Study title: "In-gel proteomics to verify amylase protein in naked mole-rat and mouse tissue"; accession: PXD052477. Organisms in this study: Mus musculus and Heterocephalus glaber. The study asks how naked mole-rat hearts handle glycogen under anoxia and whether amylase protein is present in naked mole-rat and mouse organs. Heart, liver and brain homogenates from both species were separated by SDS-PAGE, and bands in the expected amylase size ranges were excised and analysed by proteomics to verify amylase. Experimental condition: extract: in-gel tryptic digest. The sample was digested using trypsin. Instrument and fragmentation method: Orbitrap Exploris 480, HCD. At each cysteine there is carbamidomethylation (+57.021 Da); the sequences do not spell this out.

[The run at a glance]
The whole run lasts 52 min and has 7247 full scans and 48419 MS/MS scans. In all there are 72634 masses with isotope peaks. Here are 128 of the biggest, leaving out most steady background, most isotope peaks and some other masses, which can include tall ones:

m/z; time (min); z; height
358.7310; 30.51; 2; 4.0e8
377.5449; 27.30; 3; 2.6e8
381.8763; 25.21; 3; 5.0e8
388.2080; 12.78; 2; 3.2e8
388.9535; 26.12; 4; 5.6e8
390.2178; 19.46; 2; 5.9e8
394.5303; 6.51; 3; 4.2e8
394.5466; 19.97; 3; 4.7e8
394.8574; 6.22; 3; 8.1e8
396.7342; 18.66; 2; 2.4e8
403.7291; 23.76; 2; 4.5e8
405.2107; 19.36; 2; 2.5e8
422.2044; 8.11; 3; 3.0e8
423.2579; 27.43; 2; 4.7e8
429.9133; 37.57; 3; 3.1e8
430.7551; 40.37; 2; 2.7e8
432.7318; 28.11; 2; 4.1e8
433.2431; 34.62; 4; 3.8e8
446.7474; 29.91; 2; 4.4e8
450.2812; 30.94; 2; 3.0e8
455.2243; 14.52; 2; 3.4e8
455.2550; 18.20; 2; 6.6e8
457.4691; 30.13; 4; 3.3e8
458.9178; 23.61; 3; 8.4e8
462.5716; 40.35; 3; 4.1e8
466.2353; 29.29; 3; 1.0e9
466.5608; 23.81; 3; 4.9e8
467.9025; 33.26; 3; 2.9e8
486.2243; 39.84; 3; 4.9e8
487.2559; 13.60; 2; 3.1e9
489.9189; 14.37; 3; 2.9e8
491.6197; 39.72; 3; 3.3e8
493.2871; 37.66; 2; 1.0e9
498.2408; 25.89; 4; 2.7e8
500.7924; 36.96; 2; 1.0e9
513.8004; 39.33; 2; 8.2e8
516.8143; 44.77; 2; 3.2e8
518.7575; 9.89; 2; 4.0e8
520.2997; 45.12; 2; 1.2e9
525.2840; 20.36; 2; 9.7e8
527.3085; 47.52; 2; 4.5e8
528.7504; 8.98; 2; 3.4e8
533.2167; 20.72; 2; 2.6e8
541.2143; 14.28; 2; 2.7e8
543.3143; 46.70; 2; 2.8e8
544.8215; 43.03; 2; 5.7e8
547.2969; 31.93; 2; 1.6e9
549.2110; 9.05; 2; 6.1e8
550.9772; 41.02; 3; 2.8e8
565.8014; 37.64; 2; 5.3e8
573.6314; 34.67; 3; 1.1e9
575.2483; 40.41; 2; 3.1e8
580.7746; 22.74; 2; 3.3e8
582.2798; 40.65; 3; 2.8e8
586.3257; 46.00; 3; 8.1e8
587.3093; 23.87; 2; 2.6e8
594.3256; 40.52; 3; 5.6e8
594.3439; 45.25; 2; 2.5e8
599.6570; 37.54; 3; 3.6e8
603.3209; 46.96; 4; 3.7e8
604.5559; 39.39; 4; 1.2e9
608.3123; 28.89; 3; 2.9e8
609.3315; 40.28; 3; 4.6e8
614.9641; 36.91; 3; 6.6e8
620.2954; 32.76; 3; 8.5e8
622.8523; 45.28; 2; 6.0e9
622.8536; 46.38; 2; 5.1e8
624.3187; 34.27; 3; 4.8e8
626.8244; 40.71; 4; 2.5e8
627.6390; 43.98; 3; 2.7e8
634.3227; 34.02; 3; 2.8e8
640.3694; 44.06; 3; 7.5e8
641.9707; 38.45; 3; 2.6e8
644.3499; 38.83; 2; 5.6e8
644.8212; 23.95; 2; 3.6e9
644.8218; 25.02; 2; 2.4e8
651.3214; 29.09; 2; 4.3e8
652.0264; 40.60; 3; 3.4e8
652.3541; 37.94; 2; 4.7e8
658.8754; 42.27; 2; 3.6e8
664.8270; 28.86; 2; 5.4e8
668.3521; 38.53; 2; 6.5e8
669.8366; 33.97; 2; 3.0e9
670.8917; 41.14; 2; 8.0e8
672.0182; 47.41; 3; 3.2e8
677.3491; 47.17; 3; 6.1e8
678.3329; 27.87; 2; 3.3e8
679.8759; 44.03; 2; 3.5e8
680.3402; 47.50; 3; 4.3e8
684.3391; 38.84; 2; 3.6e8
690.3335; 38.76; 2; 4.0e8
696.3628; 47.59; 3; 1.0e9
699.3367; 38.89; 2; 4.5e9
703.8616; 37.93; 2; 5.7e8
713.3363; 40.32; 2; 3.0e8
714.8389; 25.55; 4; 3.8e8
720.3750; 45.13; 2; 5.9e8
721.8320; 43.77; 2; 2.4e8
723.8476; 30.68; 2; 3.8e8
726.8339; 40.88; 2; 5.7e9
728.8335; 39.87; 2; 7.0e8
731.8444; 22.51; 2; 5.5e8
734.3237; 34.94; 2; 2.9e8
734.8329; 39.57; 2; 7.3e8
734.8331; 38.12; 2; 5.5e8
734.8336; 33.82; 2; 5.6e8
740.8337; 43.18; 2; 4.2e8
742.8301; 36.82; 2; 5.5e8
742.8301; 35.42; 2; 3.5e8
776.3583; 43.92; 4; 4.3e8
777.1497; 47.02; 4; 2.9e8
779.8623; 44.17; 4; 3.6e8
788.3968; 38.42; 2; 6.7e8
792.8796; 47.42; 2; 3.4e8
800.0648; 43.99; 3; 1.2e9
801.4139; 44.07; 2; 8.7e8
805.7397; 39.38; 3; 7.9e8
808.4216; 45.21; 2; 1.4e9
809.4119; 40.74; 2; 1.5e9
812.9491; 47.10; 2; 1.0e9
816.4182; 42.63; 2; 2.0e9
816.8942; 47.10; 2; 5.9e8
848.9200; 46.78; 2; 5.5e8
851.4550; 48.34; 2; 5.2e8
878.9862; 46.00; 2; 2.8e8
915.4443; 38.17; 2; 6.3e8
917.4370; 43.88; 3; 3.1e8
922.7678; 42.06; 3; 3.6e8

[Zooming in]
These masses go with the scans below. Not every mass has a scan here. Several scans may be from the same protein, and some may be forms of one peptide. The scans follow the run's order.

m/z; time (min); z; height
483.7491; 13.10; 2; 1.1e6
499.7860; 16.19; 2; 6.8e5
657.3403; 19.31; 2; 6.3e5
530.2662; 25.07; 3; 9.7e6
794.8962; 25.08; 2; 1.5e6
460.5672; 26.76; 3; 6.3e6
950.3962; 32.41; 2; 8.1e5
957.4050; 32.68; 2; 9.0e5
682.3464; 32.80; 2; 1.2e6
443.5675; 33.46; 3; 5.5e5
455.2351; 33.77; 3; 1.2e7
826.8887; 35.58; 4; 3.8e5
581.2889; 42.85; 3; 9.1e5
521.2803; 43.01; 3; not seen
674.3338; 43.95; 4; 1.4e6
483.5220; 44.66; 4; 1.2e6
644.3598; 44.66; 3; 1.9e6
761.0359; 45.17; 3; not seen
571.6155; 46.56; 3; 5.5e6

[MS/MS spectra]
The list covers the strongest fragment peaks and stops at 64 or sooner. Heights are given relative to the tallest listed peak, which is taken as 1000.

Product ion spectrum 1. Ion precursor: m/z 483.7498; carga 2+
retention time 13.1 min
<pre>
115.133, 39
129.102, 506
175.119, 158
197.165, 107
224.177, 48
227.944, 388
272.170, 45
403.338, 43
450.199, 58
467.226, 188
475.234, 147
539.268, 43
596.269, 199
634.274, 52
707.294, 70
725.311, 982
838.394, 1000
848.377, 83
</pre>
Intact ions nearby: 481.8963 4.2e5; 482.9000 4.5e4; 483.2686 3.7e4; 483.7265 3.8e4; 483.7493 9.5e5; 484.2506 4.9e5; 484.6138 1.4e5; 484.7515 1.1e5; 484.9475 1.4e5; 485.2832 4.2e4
Peak identities:
- 175.119: y1 +R
- 467.226: y3 +YE
- 596.269: y4 +E
- 725.311: y5 +E
- 838.394: y6 +L
- 450.199: y3-NH3
- 707.294: y5-H2O
- 224.177: b2-H2O
- 475.234: precursor-NH3++
Candidates:
1. KLEEYER, probability 99%
From: Ras/Rap GTPase-activating protein SynGAP (Syngap1, F6SEU4, Mus musculus)

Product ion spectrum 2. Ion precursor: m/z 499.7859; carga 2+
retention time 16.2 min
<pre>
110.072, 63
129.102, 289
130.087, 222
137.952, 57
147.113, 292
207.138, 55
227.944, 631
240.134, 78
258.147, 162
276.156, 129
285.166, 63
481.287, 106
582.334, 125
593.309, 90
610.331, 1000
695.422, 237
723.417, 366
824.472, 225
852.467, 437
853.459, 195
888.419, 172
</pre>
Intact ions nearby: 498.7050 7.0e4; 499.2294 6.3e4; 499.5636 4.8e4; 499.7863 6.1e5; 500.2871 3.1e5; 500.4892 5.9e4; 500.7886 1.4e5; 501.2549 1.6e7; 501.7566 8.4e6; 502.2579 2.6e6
Peak identities:
- 147.113: y1 +K
- 276.156: y2 +E
- 285.166: b2 +RQ
- 481.287: b4 +PV
- 610.331: b5 +E
- 723.417: b6 +I
- 852.467: b7 +E
- 129.102: y1-H2O
- 130.087: y1-NH3
- 258.147: y2-H2O
- 593.309: b5-NH3
- 582.334: a5
- 695.422: a6
Candidates:
1. RQPVEIEK, probability 85%
From: Haptoglobin (Hp, A0A0A7HRP8, Heterocephalus glaber)

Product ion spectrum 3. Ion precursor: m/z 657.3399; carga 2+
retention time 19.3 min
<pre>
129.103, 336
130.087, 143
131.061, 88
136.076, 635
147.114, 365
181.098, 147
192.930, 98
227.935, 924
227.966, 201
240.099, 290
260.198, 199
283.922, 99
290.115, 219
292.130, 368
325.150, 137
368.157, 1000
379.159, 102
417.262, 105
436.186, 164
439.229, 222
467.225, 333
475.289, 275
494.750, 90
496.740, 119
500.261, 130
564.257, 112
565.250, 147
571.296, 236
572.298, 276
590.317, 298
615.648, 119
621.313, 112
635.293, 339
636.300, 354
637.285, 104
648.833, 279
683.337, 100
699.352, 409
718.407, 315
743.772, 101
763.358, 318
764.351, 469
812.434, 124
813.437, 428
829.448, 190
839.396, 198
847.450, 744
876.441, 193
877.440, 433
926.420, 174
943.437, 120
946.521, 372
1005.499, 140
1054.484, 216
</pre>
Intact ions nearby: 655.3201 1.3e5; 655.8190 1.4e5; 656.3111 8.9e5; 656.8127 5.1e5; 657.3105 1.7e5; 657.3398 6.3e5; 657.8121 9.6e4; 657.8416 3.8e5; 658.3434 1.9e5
Peak identities:
- 147.114: y1 +K
- 260.198: y2 +I
- 475.289: y4 +SQ
- 590.317: y5 +D
- 718.407: y6 +K
- 847.450: y7 +E
- 946.521: y8 +V
- 240.099: b2 +[-17.0265]-QQ
- 368.157: b3 +Q
- 467.225: b4 +V
- 839.396: b7 +EKD
- 926.420: b8 +S
- 1054.484: b9 +Q
- 129.103: y1-H2O
- 130.087: y1-NH3
- 572.298: y5-H2O
- 829.448: y7-H2O
- 439.229: a4
- 648.833: precursor-NH3++
Candidates:
1. [-17.0265]-QQQVEKDSQIK, probability 99%
From: Ras/Rap GTPase-activating protein SynGAP (Syngap1, F6SEU4, Mus musculus)
Likely interfering peptide: GSYQLQAQM[+15.9949]NR (2+), giving b4 436.186, y4 564.257, y5 635.293, y6 763.358, y7 876.441

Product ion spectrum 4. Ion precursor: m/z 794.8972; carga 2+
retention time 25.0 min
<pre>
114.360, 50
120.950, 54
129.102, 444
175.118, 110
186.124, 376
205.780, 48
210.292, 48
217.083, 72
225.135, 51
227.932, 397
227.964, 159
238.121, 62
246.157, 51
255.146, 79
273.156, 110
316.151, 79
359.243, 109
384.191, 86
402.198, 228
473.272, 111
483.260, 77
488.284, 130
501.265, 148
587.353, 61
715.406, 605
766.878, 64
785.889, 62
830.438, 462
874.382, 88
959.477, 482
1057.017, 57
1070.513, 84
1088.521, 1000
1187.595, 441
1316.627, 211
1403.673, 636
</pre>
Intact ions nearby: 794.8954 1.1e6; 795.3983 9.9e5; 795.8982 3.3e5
Peak identities:
- 175.118: y1 +R
- 246.157: y2 +A
- 359.243: y3 +I
- 488.284: y4 +E
- 587.353: y5 +V
- 715.406: y7 +GA
- 830.438: y8 +N[+0.9840]
- 959.477: y9 +E
- 1088.521: y10 +E
- 1187.595: y11 +V
- 1316.627: y12 +E
- 1403.673: y13 +S
- 186.124: b2 +GK
- 273.156: b3 +S
- 402.198: b4 +E
- 501.265: b5 +V
- 874.382: b8 +EEN[+0.9840]
- 1070.513: y10-H2O
- 255.146: b3-H2O
- 384.191: b4-H2O
- 483.260: b5-H2O
- 473.272: a5
- 785.889: precursor-H2O++
- 217.083: internal-SE
- 316.151: internal-SEV
Candidates:
1. GKSEVEEN[+0.9840]GAVEIAR, probability 99%
From: cAMP-dependent protein kinase type II-beta regulatory subunit (Prkar2b, P31324, Mus musculus)

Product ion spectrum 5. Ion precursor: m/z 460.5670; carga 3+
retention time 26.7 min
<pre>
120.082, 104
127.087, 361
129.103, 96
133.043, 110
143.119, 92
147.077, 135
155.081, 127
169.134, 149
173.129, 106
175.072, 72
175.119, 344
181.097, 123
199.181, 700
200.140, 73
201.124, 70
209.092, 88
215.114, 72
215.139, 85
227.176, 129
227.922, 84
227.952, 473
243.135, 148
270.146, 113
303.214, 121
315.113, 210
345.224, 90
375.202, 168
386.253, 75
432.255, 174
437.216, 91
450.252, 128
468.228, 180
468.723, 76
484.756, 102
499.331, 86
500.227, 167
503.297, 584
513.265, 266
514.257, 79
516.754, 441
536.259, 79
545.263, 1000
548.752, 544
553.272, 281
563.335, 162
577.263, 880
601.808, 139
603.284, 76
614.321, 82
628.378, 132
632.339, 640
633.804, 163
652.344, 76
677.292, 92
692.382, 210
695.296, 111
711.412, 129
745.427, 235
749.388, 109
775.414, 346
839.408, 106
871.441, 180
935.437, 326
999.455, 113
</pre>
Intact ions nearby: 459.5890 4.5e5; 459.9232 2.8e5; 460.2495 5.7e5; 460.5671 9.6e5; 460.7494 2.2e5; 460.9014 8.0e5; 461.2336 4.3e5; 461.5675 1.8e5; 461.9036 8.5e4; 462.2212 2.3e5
Peak identities:
- 175.119: y1 +R
- 303.214: y2 +K
- 450.252: y3 +M[+15.9949]
- 563.335: y4 +I
- 692.382: y5 +E
- 839.408: y6 +M[+15.9949]
- 999.455: y7 +C
- 500.227: y7++
- 548.752: y8++ +P
- 577.263: y9++ +G
- 633.804: y10++ +L
- 227.176: b2 +LL
- 603.284: b10++
- 386.253: y3-CH4SO
- 628.378: y5-CH4SO
- 775.414: y6-CH4SO
- 468.228: y7-CH4SO++
- 516.754: y8-CH4SO++
- 545.263: y9-CH4SO++
- 601.808: y10-CH4SO++
- 199.181: a2
- 315.113: internal-GPC
- 133.043: C(cam) immonium
Candidates:
1. LLGPCM[+15.9949]EIM[+15.9949]KR, probability 99%
From: cAMP-dependent protein kinase type II-beta regulatory subunit (Prkar2b, P31324, Mus musculus)

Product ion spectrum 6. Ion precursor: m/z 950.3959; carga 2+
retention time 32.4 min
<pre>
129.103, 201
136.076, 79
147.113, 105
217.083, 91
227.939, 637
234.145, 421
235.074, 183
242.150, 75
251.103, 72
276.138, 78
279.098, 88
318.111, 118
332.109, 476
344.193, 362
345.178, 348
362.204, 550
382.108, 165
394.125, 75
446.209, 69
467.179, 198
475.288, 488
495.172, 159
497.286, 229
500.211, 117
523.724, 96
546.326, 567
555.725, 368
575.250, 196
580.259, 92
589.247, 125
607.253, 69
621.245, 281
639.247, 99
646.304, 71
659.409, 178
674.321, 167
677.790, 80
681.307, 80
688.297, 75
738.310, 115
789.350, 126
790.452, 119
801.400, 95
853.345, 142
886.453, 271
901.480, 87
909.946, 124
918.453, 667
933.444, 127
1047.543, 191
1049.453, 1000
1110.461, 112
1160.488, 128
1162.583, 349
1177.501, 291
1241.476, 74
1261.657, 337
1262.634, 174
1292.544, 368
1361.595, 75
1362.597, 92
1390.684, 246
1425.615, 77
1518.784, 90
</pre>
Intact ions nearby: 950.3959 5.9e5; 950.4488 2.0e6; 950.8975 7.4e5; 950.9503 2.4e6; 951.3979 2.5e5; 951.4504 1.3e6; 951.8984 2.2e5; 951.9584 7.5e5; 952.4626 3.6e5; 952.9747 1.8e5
Peak identities:
- 1049.453: y8
- 1177.501: y9 +Q
- 589.247: y9++
- 1292.544: y10 +D
- 217.083: b2 +TD
- 332.109: b3 +D
- 495.172: b4 +Y
- 1160.488: y9-NH3
- 580.259: y9-H2O++
- 467.179: a4
- 394.125: internal-DDY
- 136.076: Y immonium
Candidates:
1. TDDYLDQPCCETINR, probability 90%
From: Rab GDP dissociation inhibitor beta (Gdi2, Q61598, Mus musculus)

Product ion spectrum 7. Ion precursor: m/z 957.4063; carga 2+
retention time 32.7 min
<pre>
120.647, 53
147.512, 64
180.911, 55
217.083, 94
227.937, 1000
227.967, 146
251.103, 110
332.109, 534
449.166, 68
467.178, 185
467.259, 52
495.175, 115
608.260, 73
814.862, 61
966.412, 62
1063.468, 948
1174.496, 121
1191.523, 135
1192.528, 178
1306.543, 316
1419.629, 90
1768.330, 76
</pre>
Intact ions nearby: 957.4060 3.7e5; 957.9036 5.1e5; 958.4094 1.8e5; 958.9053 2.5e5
Relative to scan 6, the neutral mass is about 14.02 Da heavier. Shared peaks include that scan's b2, b3 and b4. Shifted by that mass: scan 6's y8 to 1063.468, y9 to 1191.523, y10 to 1306.543.
Peak identities:
- 966.412: y7
- 1063.468: y8 +P
- 1191.523: y9 +Q
- 1306.543: y10 +D
- 1419.629: y11 +L
- 217.083: b2 +TD
- 332.109: b3 +D
- 495.175: b4 +Y
- 608.260: b5 +L
- 1174.496: y9-NH3
- 467.178: a4
- 1192.528: y9 iso1
Candidates:
1. TDDYLDQPCCE[+14.0157]TINR, probability 70%
2. TDDYLDQPCCETINR[+14.0157], probability 10%
Same sequence; the site is what is uncertain.
From: Rab GDP dissociation inhibitor beta (Gdi2, Q61598, Mus musculus)

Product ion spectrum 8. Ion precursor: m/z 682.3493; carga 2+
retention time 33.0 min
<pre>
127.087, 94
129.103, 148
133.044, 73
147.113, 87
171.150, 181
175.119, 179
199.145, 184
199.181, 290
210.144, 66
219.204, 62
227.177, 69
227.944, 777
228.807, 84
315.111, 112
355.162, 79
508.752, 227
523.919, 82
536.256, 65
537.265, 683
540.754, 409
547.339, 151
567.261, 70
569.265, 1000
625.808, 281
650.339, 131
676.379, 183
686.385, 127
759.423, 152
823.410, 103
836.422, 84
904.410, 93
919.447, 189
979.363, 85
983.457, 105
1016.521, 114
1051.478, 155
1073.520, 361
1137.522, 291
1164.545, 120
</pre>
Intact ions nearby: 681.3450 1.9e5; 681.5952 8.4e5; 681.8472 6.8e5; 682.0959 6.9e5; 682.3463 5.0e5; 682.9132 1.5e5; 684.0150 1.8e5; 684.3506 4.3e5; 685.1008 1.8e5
Against scan 5, this peptide measures about 16.00 Da lighter. The peaks in common include that scan's b2 and y1. Shifted by that mass, divided by the ion's charge: scan 5's y4 to 547.339, y5 to 676.379, y6 to 823.410, y7 to 983.457, y8++ to 540.754.
Peak identities:
- 175.119: y1 +R
- 547.339: y4 +IMK
- 676.379: y5 +E
- 823.410: y6 +M[+15.9949]
- 983.457: y7 +C
- 540.754: y8++ +P
- 1137.522: y9 +G
- 569.265: y9++
- 625.808: y10++ +L
- 227.177: b2 +LL
- 759.423: y6-CH4SO
- 919.447: y7-CH4SO
- 508.752: y8-CH4SO++
- 1073.520: y9-CH4SO
- 537.265: y9-CH4SO++
- 199.181: a2
- 315.111: internal-GPC
- 133.044: C(cam) immonium
Candidates:
1. LLGPCM[+15.9949]EIMKR, probability 99%
From: cAMP-dependent protein kinase type II-beta regulatory subunit (Prkar2b, P31324, Mus musculus)

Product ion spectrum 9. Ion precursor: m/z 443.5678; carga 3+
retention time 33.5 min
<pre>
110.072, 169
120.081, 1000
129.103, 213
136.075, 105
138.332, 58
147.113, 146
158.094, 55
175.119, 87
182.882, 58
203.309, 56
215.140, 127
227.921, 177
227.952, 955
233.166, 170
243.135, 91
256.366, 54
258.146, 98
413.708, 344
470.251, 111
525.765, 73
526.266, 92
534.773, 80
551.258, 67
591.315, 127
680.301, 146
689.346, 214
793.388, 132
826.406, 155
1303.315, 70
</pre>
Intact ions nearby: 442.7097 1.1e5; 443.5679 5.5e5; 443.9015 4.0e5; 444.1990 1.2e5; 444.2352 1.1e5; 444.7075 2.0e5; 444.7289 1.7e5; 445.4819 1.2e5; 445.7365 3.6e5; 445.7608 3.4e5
Peak identities:
- 147.113: y1 +K
- 689.346: y6
- 470.251: y8++ +IH
- 534.773: y9++ +E
- 591.315: y10++ +L
- 826.406: b7
- 413.708: b7++
- 129.103: y1-H2O
- 258.146: y2-H2O
- 243.135: y4-H2O++
- 525.765: y9-H2O++
- 526.266: y9-NH3++
- 233.166: a2
- 110.072: H immonium
- 120.081: F immonium
Candidates:
1. FLEIHGENIEK, probability 99%
From: Ganglioside-induced differentiation-associated protein 2 (Gdap2, Q9DBL2, Mus musculus)

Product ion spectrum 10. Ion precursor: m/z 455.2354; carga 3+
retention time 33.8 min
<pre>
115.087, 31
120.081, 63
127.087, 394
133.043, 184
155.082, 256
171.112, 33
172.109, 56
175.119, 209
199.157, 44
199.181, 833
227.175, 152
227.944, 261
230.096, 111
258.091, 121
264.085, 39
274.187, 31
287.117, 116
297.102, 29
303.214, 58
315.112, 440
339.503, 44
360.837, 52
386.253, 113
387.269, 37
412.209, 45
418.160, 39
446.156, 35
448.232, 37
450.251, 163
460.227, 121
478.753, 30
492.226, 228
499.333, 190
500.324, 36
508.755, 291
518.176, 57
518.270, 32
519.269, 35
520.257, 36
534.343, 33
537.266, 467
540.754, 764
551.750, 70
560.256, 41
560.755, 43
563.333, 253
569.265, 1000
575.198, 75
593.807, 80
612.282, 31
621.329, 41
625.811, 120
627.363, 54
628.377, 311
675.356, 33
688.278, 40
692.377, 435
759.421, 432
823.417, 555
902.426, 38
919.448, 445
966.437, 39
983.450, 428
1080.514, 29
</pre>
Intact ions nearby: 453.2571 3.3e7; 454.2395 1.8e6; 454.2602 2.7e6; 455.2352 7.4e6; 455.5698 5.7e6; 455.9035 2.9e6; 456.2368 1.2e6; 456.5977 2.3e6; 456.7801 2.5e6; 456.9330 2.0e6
Same neutral mass as scan 8, at another charge. A modification may sit on another residue here, which would move the fragments between the two sites. The peaks in common include scan 8's b2, y1, y6, y7, y8++, y9++ and y10++.
Peak identities:
- 175.119: y1 +R
- 303.214: y2 +K
- 450.251: y3 +M[+15.9949]
- 563.333: y4 +I
- 692.377: y5 +E
- 823.417: y6 +M
- 412.209: y6++
- 983.450: y7 +C
- 492.226: y7++
- 540.754: y8++ +P
- 360.837: y8+++
- 569.265: y9++ +G
- 625.811: y10++ +L
- 227.175: b2 +LL
- 386.253: y3-CH4SO
- 499.333: y4-CH4SO
- 628.377: y5-CH4SO
- 675.356: y5-NH3
- 759.421: y6-CH4SO
- 919.448: y7-CH4SO
- 460.227: y7-CH4SO++
- 508.755: y8-CH4SO++
- 537.266: y9-CH4SO++
- 560.256: y9-H2O++
- 560.755: y9-NH3++
- 593.807: y10-CH4SO++
- 199.181: a2
- 127.087: internal-GP-CO
- 155.082: internal-GP
- 171.112: internal-LG
- 230.096: internal-PC-CO
- 258.091: internal-PC
- 315.112: internal-GPC
- 446.156: internal-GPCM
- 518.176: internal-PCME
- 133.043: C(cam) immonium
Candidates:
1. LLGPCMEIM[+15.9949]KR, probability 99%
From: cAMP-dependent protein kinase type II-beta regulatory subunit (Prkar2b, P31324, Mus musculus)

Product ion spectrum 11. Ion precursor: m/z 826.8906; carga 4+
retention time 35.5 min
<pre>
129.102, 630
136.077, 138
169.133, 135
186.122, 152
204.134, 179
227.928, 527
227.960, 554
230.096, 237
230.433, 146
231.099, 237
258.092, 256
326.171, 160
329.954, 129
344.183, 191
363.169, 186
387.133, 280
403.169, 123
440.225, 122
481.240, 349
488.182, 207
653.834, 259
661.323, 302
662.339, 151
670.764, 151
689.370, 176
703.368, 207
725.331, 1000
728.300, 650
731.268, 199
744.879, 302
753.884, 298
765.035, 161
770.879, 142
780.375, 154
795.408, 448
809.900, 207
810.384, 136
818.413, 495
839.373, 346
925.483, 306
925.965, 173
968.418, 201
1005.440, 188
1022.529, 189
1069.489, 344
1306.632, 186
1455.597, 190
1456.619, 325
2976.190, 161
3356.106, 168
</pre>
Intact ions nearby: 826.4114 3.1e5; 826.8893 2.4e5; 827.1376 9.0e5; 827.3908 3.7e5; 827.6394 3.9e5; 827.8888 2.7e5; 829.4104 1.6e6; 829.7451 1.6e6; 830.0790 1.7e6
Peak identities:
- 204.134: y2 +GK
- 481.240: y5 +GGY
- 725.331: y7 +PM[+15.9949]
- 363.169: y7++
- 839.373: y8 +N
- 968.418: y9 +E
- 1455.597: y13
- 728.300: y13++
- 653.834: b11++
- 703.368: b12++ +V
- 753.884: b13++ +T
- 818.413: b14++ +E
- 925.483: b16++ +LT
- 129.102: y1-H2O
- 670.764: y12-H2O++
- 744.879: b13-H2O++
- 809.900: b14-NH3++
- 230.096: internal-PC-CO
- 231.099: internal-ET
- 258.092: internal-PC
- 326.171: internal-TEL-H2O
- 344.183: internal-TEL
- 387.133: internal-PCE
- 488.182: internal-TPCE
- 731.268: internal-PCETEN
- 136.077: Y immonium
Candidates:
1. IKETKEVYEGEVTELTPCETENPM[+15.9949]GGYGK, probability 90%
From: RuvB-like 1 (Ruvbl1, P60122, Mus musculus)

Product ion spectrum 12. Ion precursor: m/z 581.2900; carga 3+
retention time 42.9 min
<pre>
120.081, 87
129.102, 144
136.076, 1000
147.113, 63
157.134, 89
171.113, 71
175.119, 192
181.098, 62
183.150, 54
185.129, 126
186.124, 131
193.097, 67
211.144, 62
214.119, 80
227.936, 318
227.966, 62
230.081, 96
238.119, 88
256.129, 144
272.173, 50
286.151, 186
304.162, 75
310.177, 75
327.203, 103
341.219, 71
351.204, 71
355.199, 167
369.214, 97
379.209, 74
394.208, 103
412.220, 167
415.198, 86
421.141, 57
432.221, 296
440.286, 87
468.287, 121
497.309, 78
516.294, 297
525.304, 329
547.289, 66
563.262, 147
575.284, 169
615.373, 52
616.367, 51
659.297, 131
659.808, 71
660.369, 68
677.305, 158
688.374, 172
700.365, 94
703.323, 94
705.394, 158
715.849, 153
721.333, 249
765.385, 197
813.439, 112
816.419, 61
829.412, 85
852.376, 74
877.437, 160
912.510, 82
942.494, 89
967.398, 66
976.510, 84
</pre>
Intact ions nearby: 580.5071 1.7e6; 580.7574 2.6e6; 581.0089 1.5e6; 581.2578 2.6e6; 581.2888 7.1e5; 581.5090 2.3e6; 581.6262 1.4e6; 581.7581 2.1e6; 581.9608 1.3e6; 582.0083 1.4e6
Peak identities:
- 147.113: y1 +K
- 310.177: y2 +Y
- 700.365: y6
- 829.412: y7 +E
- 942.494: y8 +I
- 129.102: y1-H2O
- 575.284: precursor-H2O+++
- 120.081: F immonium
- 136.076: Y immonium
Candidates:
1. YM[+15.9949]DFKVIEGSFVYK, probability 80%
From: Rab GDP dissociation inhibitor beta (Gdi2, Q61598, Mus musculus), if the peptide is right

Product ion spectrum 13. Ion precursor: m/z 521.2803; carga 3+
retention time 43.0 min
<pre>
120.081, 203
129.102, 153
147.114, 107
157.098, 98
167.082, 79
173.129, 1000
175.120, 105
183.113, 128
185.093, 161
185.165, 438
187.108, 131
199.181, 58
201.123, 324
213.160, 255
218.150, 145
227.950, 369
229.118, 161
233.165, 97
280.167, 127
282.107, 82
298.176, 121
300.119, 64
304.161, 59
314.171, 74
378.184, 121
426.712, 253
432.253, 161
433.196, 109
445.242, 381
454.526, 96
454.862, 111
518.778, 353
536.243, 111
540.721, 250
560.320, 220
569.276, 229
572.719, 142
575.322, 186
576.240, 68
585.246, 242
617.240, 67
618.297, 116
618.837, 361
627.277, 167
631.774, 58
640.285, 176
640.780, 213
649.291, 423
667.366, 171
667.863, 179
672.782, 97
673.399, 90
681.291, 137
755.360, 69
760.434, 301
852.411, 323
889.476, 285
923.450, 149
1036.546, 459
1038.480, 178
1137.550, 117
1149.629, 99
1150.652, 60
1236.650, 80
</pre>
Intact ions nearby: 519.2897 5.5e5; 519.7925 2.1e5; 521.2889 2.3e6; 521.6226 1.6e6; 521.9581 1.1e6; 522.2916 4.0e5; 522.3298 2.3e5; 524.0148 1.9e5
Peak identities:
- 175.120: y1 +R
- 304.161: y2 +E
- 432.253: y3 +K
- 560.320: y4 +Q
- 673.399: y5 +L
- 760.434: y6 +S
- 889.476: y7 +E
- 445.242: y7++
- 1036.546: y8 +F
- 518.778: y8++
- 1149.629: y9 +I
- 575.322: y9++
- 1236.650: y10 +S
- 618.837: y10++
- 667.366: y11++ +P
- 229.118: b2 +LD
- 201.123: a2
- 298.176: a3
- 282.107: internal-DPS-H2O
- 300.119: internal-DPS
- 120.081: F immonium
- 667.863: y11++ iso1
Candidates:
1. LDPSIFESLQKER, probability 99%
From: RuvB-like 1 (Ruvbl1, P60122, Mus musculus)
Likely interfering peptide: VLLVVDAPHADWAR (3+), giving b2 213.160, y5 618.297, y6 755.360, y7 852.411, y8 923.450, y9 1038.480, y10 1137.550

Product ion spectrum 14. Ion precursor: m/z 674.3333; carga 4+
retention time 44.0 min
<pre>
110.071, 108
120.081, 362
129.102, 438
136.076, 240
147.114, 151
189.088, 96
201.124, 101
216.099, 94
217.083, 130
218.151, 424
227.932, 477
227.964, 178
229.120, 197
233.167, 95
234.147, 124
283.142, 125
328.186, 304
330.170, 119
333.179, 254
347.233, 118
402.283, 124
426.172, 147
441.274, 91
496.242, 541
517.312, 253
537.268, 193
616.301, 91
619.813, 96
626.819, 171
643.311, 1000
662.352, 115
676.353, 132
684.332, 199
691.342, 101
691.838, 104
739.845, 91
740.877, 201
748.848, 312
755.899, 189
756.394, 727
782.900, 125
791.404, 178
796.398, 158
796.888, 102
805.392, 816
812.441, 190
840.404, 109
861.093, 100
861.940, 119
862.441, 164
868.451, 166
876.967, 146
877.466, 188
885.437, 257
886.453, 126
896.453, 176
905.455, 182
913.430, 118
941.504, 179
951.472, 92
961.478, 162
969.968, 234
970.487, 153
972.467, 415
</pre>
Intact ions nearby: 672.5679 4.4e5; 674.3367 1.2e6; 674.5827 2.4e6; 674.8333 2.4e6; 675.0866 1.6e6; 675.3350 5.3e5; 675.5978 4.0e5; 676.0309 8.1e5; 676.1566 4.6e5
Peak identities:
- 147.114: y1 +K
- 218.151: y2 +A
- 333.179: y3 +D
- 496.242: y4 +Y
- 643.311: y5 +F
- 756.394: y6 +L
- 885.437: y7 +E
- 972.467: y8 +S
- 861.093: y22+++
- 229.120: b2 +IN[+0.9840]
- 616.301: b6
- 626.819: b11++
- 676.353: b12++ +V
- 740.877: b13++ +E
- 805.392: b14++ +E
- 537.268: b14+++
- 861.940: b15++ +I
- 905.455: b16++ +S
- 969.968: b17++ +E
- 129.102: y1-H2O
- 840.404: b8-H2O
- 796.398: b14-H2O++
- 796.888: b14-NH3++
- 896.453: b16-H2O++
- 961.478: b17-NH3++
- 201.124: a2
- 189.088: internal-SE-CO
- 217.083: internal-SE
- 330.170: internal-SIE
- 426.172: internal-FYD
- 110.071: H immonium
- 120.081: F immonium
- 136.076: Y immonium
- 862.441: b15++ iso1
Candidates:
1. IN[+0.9840]GKDSIEKEHVEEISELFYDAK, probability 98%
From: RuvB-like 1 (Ruvbl1, P60122, Mus musculus)

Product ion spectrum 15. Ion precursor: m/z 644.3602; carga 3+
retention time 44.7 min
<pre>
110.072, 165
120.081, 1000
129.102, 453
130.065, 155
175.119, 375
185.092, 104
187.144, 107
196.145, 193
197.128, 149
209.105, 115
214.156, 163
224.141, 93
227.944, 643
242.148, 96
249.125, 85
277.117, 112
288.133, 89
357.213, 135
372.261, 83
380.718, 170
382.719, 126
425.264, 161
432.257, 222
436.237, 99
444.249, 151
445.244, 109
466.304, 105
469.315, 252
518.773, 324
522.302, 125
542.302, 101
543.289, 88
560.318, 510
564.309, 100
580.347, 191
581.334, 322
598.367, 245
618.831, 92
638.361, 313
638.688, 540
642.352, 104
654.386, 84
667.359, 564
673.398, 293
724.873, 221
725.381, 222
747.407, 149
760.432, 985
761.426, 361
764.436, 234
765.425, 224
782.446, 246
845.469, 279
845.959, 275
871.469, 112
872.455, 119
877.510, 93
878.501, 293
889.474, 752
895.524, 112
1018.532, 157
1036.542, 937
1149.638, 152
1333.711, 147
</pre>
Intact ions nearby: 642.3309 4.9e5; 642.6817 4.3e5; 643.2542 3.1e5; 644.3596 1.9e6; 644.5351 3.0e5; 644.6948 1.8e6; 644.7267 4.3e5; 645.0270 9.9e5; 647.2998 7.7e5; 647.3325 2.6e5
Relative to scan 13, this peptide measures about 369.24 Da heavier. Recurring here: scan 13's y6, y7, y7++, y8, y8++, y9, y10++ and y11++. Moved by the same mass: scan 13's b2 to 598.367 (b5 here).
Peak identities:
- 175.119: y1 +R
- 432.257: y3 +KE
- 560.318: y4 +Q
- 673.398: y5 +L
- 760.432: y6 +S
- 380.718: y6++
- 889.474: y7 +E
- 445.244: y7++
- 1036.542: y8 +F
- 518.773: y8++
- 1149.638: y9 +I
- 618.831: y10++ +S
- 1333.711: y11 +P
- 667.359: y11++
- 724.873: y12++ +D
- 845.469: y14++ +KL
- 242.148: b2 +QL
- 598.367: b5 +KLD
- 782.446: b7 +PS
- 895.524: b8 +I
- 542.302: y4-H2O
- 543.289: y4-NH3
- 871.469: y7-H2O
- 872.455: y7-NH3
- 436.237: y7-H2O++
- 1018.532: y8-H2O
- 224.141: b2-H2O
- 466.304: b4-NH3
- 580.347: b5-H2O
- 581.334: b5-NH3
- 764.436: b7-H2O
- 765.425: b7-NH3
- 382.719: b7-H2O++
- 877.510: b8-H2O
- 878.501: b8-NH3
- 214.156: a2
- 638.361: precursor-H2O+++
- 638.688: precursor-NH3+++
- 185.092: internal-PS
- 249.125: internal-FE-CO
- 277.117: internal-FE
- 357.213: internal-KLD
- 120.081: F immonium
- 725.381: y12++ iso1
Candidates:
1. QLKLDPSIFESLQKER, probability 99%
From: RuvB-like 1 (Ruvbl1, P60122, Mus musculus)

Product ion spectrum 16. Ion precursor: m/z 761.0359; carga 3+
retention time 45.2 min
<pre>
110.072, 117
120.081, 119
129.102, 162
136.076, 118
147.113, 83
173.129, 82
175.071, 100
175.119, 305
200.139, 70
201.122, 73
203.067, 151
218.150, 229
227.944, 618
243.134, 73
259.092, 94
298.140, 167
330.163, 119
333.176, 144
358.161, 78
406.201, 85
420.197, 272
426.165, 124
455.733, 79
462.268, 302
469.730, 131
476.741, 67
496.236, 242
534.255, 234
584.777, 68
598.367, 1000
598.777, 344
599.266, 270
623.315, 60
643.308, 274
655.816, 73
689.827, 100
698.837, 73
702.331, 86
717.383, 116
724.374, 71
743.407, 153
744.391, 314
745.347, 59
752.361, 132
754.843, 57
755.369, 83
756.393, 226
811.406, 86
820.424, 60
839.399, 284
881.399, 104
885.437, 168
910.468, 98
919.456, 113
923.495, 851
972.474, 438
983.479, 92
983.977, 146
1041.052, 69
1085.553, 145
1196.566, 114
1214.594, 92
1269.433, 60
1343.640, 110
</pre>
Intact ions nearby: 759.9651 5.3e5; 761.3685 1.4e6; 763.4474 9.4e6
Relative to scan 14, the neutral mass is about 413.22 Da lighter. Shared peaks include that scan's y1, y2, y3, y4, y5, y6, y7 and y8. Shifted by that mass, divided by the ion's charge: that scan's b13++ to 534.255 (b9++ here), b14++ to 598.777 (b10++ here), b16++ to 698.837 (b12++ here).
Peak identities:
- 147.113: y1 +K
- 218.150: y2 +A
- 333.176: y3 +D
- 496.236: y4 +Y
- 643.308: y5 +F
- 756.393: y6 +L
- 885.437: y7 +E
- 972.474: y8 +S
- 1085.553: y9 +I
- 1214.594: y10 +E
- 1343.640: y11 +E
- 983.479: y16++
- 203.067: b2 +DS
- 702.331: b6
- 839.399: b7 +H
- 420.197: b7++
- 469.730: b8++ +V
- 534.255: b9++ +E
- 598.777: b10++ +E
- 698.837: b12++ +IS
- 129.102: y1-H2O
- 200.139: y2-H2O
- 201.122: y2-NH3
- 298.140: b3-H2O
- 689.827: b12-H2O++
- 754.843: b13-NH3++
- 175.071: a2
- 755.369: precursor-NH3+++
- 243.134: internal-IE
- 259.092: internal-EE
- 358.161: internal-VEE
- 426.165: internal-FYD
- 110.072: H immonium
- 120.081: F immonium
- 136.076: Y immonium
- 983.977: y16++ iso1
Candidates:
1. DSIEKEHVEEISELFYDAK, probability 99%
From: RuvB-like 1 (Ruvbl1, P60122, Mus musculus)

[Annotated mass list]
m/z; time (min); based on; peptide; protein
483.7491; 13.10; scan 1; KLEEYER; Syngap1
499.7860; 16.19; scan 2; RQPVEIEK; Haptoglobin (A0A0A7HRP8)
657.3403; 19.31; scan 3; [-17.0265]-QQQVEKDSQIK; Syngap1
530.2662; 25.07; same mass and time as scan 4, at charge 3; GKSEVEEN[+0.9840]GAVEIAR; Prkar2b
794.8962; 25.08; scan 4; GKSEVEEN[+0.9840]GAVEIAR; Prkar2b
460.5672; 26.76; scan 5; LLGPCM[+15.9949]EIM[+15.9949]KR; Prkar2b
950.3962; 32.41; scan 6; TDDYLDQPCCETINR; Gdi2
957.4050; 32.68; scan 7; TDDYLDQPCCE[+14.0157]TINR (site uncertain); Gdi2
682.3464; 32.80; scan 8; LLGPCM[+15.9949]EIMKR; Prkar2b
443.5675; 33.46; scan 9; FLEIHGENIEK; Gdap2
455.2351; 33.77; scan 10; LLGPCMEIM[+15.9949]KR; Prkar2b
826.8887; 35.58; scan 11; IKETKEVYEGEVTELTPCETENPM[+15.9949]GGYGK; Ruvbl1
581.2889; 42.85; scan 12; YM[+15.9949]DFKVIEGSFVYK (uncertain); Gdi2, if the peptide is right
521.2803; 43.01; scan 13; LDPSIFESLQKER; Ruvbl1
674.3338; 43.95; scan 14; IN[+0.9840]GKDSIEKEHVEEISELFYDAK; Ruvbl1
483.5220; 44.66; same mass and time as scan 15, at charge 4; QLKLDPSIFESLQKER; Ruvbl1
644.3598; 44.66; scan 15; QLKLDPSIFESLQKER; Ruvbl1
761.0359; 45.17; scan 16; DSIEKEHVEEISELFYDAK; Ruvbl1
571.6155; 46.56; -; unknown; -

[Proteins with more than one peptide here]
- Scans 1 and 3: 2 peptides of Ras/Rap GTPase-activating protein SynGAP (Syngap1, F6SEU4, Mus musculus). These scans cover residues 1212-1218 and 1247-1257 of its 1340 residues.
- Scans 4, 5, 8 and 10: 2 peptides of cAMP-dependent protein kinase type II-beta regulatory subunit (Prkar2b, P31324, Mus musculus). These scans cover residues 327-341 and 382-392 of its 416 residues.
- Scans 11, 13, 14, 15 and 16: 5 peptides of RuvB-like 1 (Ruvbl1, P60122, Mus musculus). These scans cover residues 124-152, 169-184 and 419-441 of its 456 residues.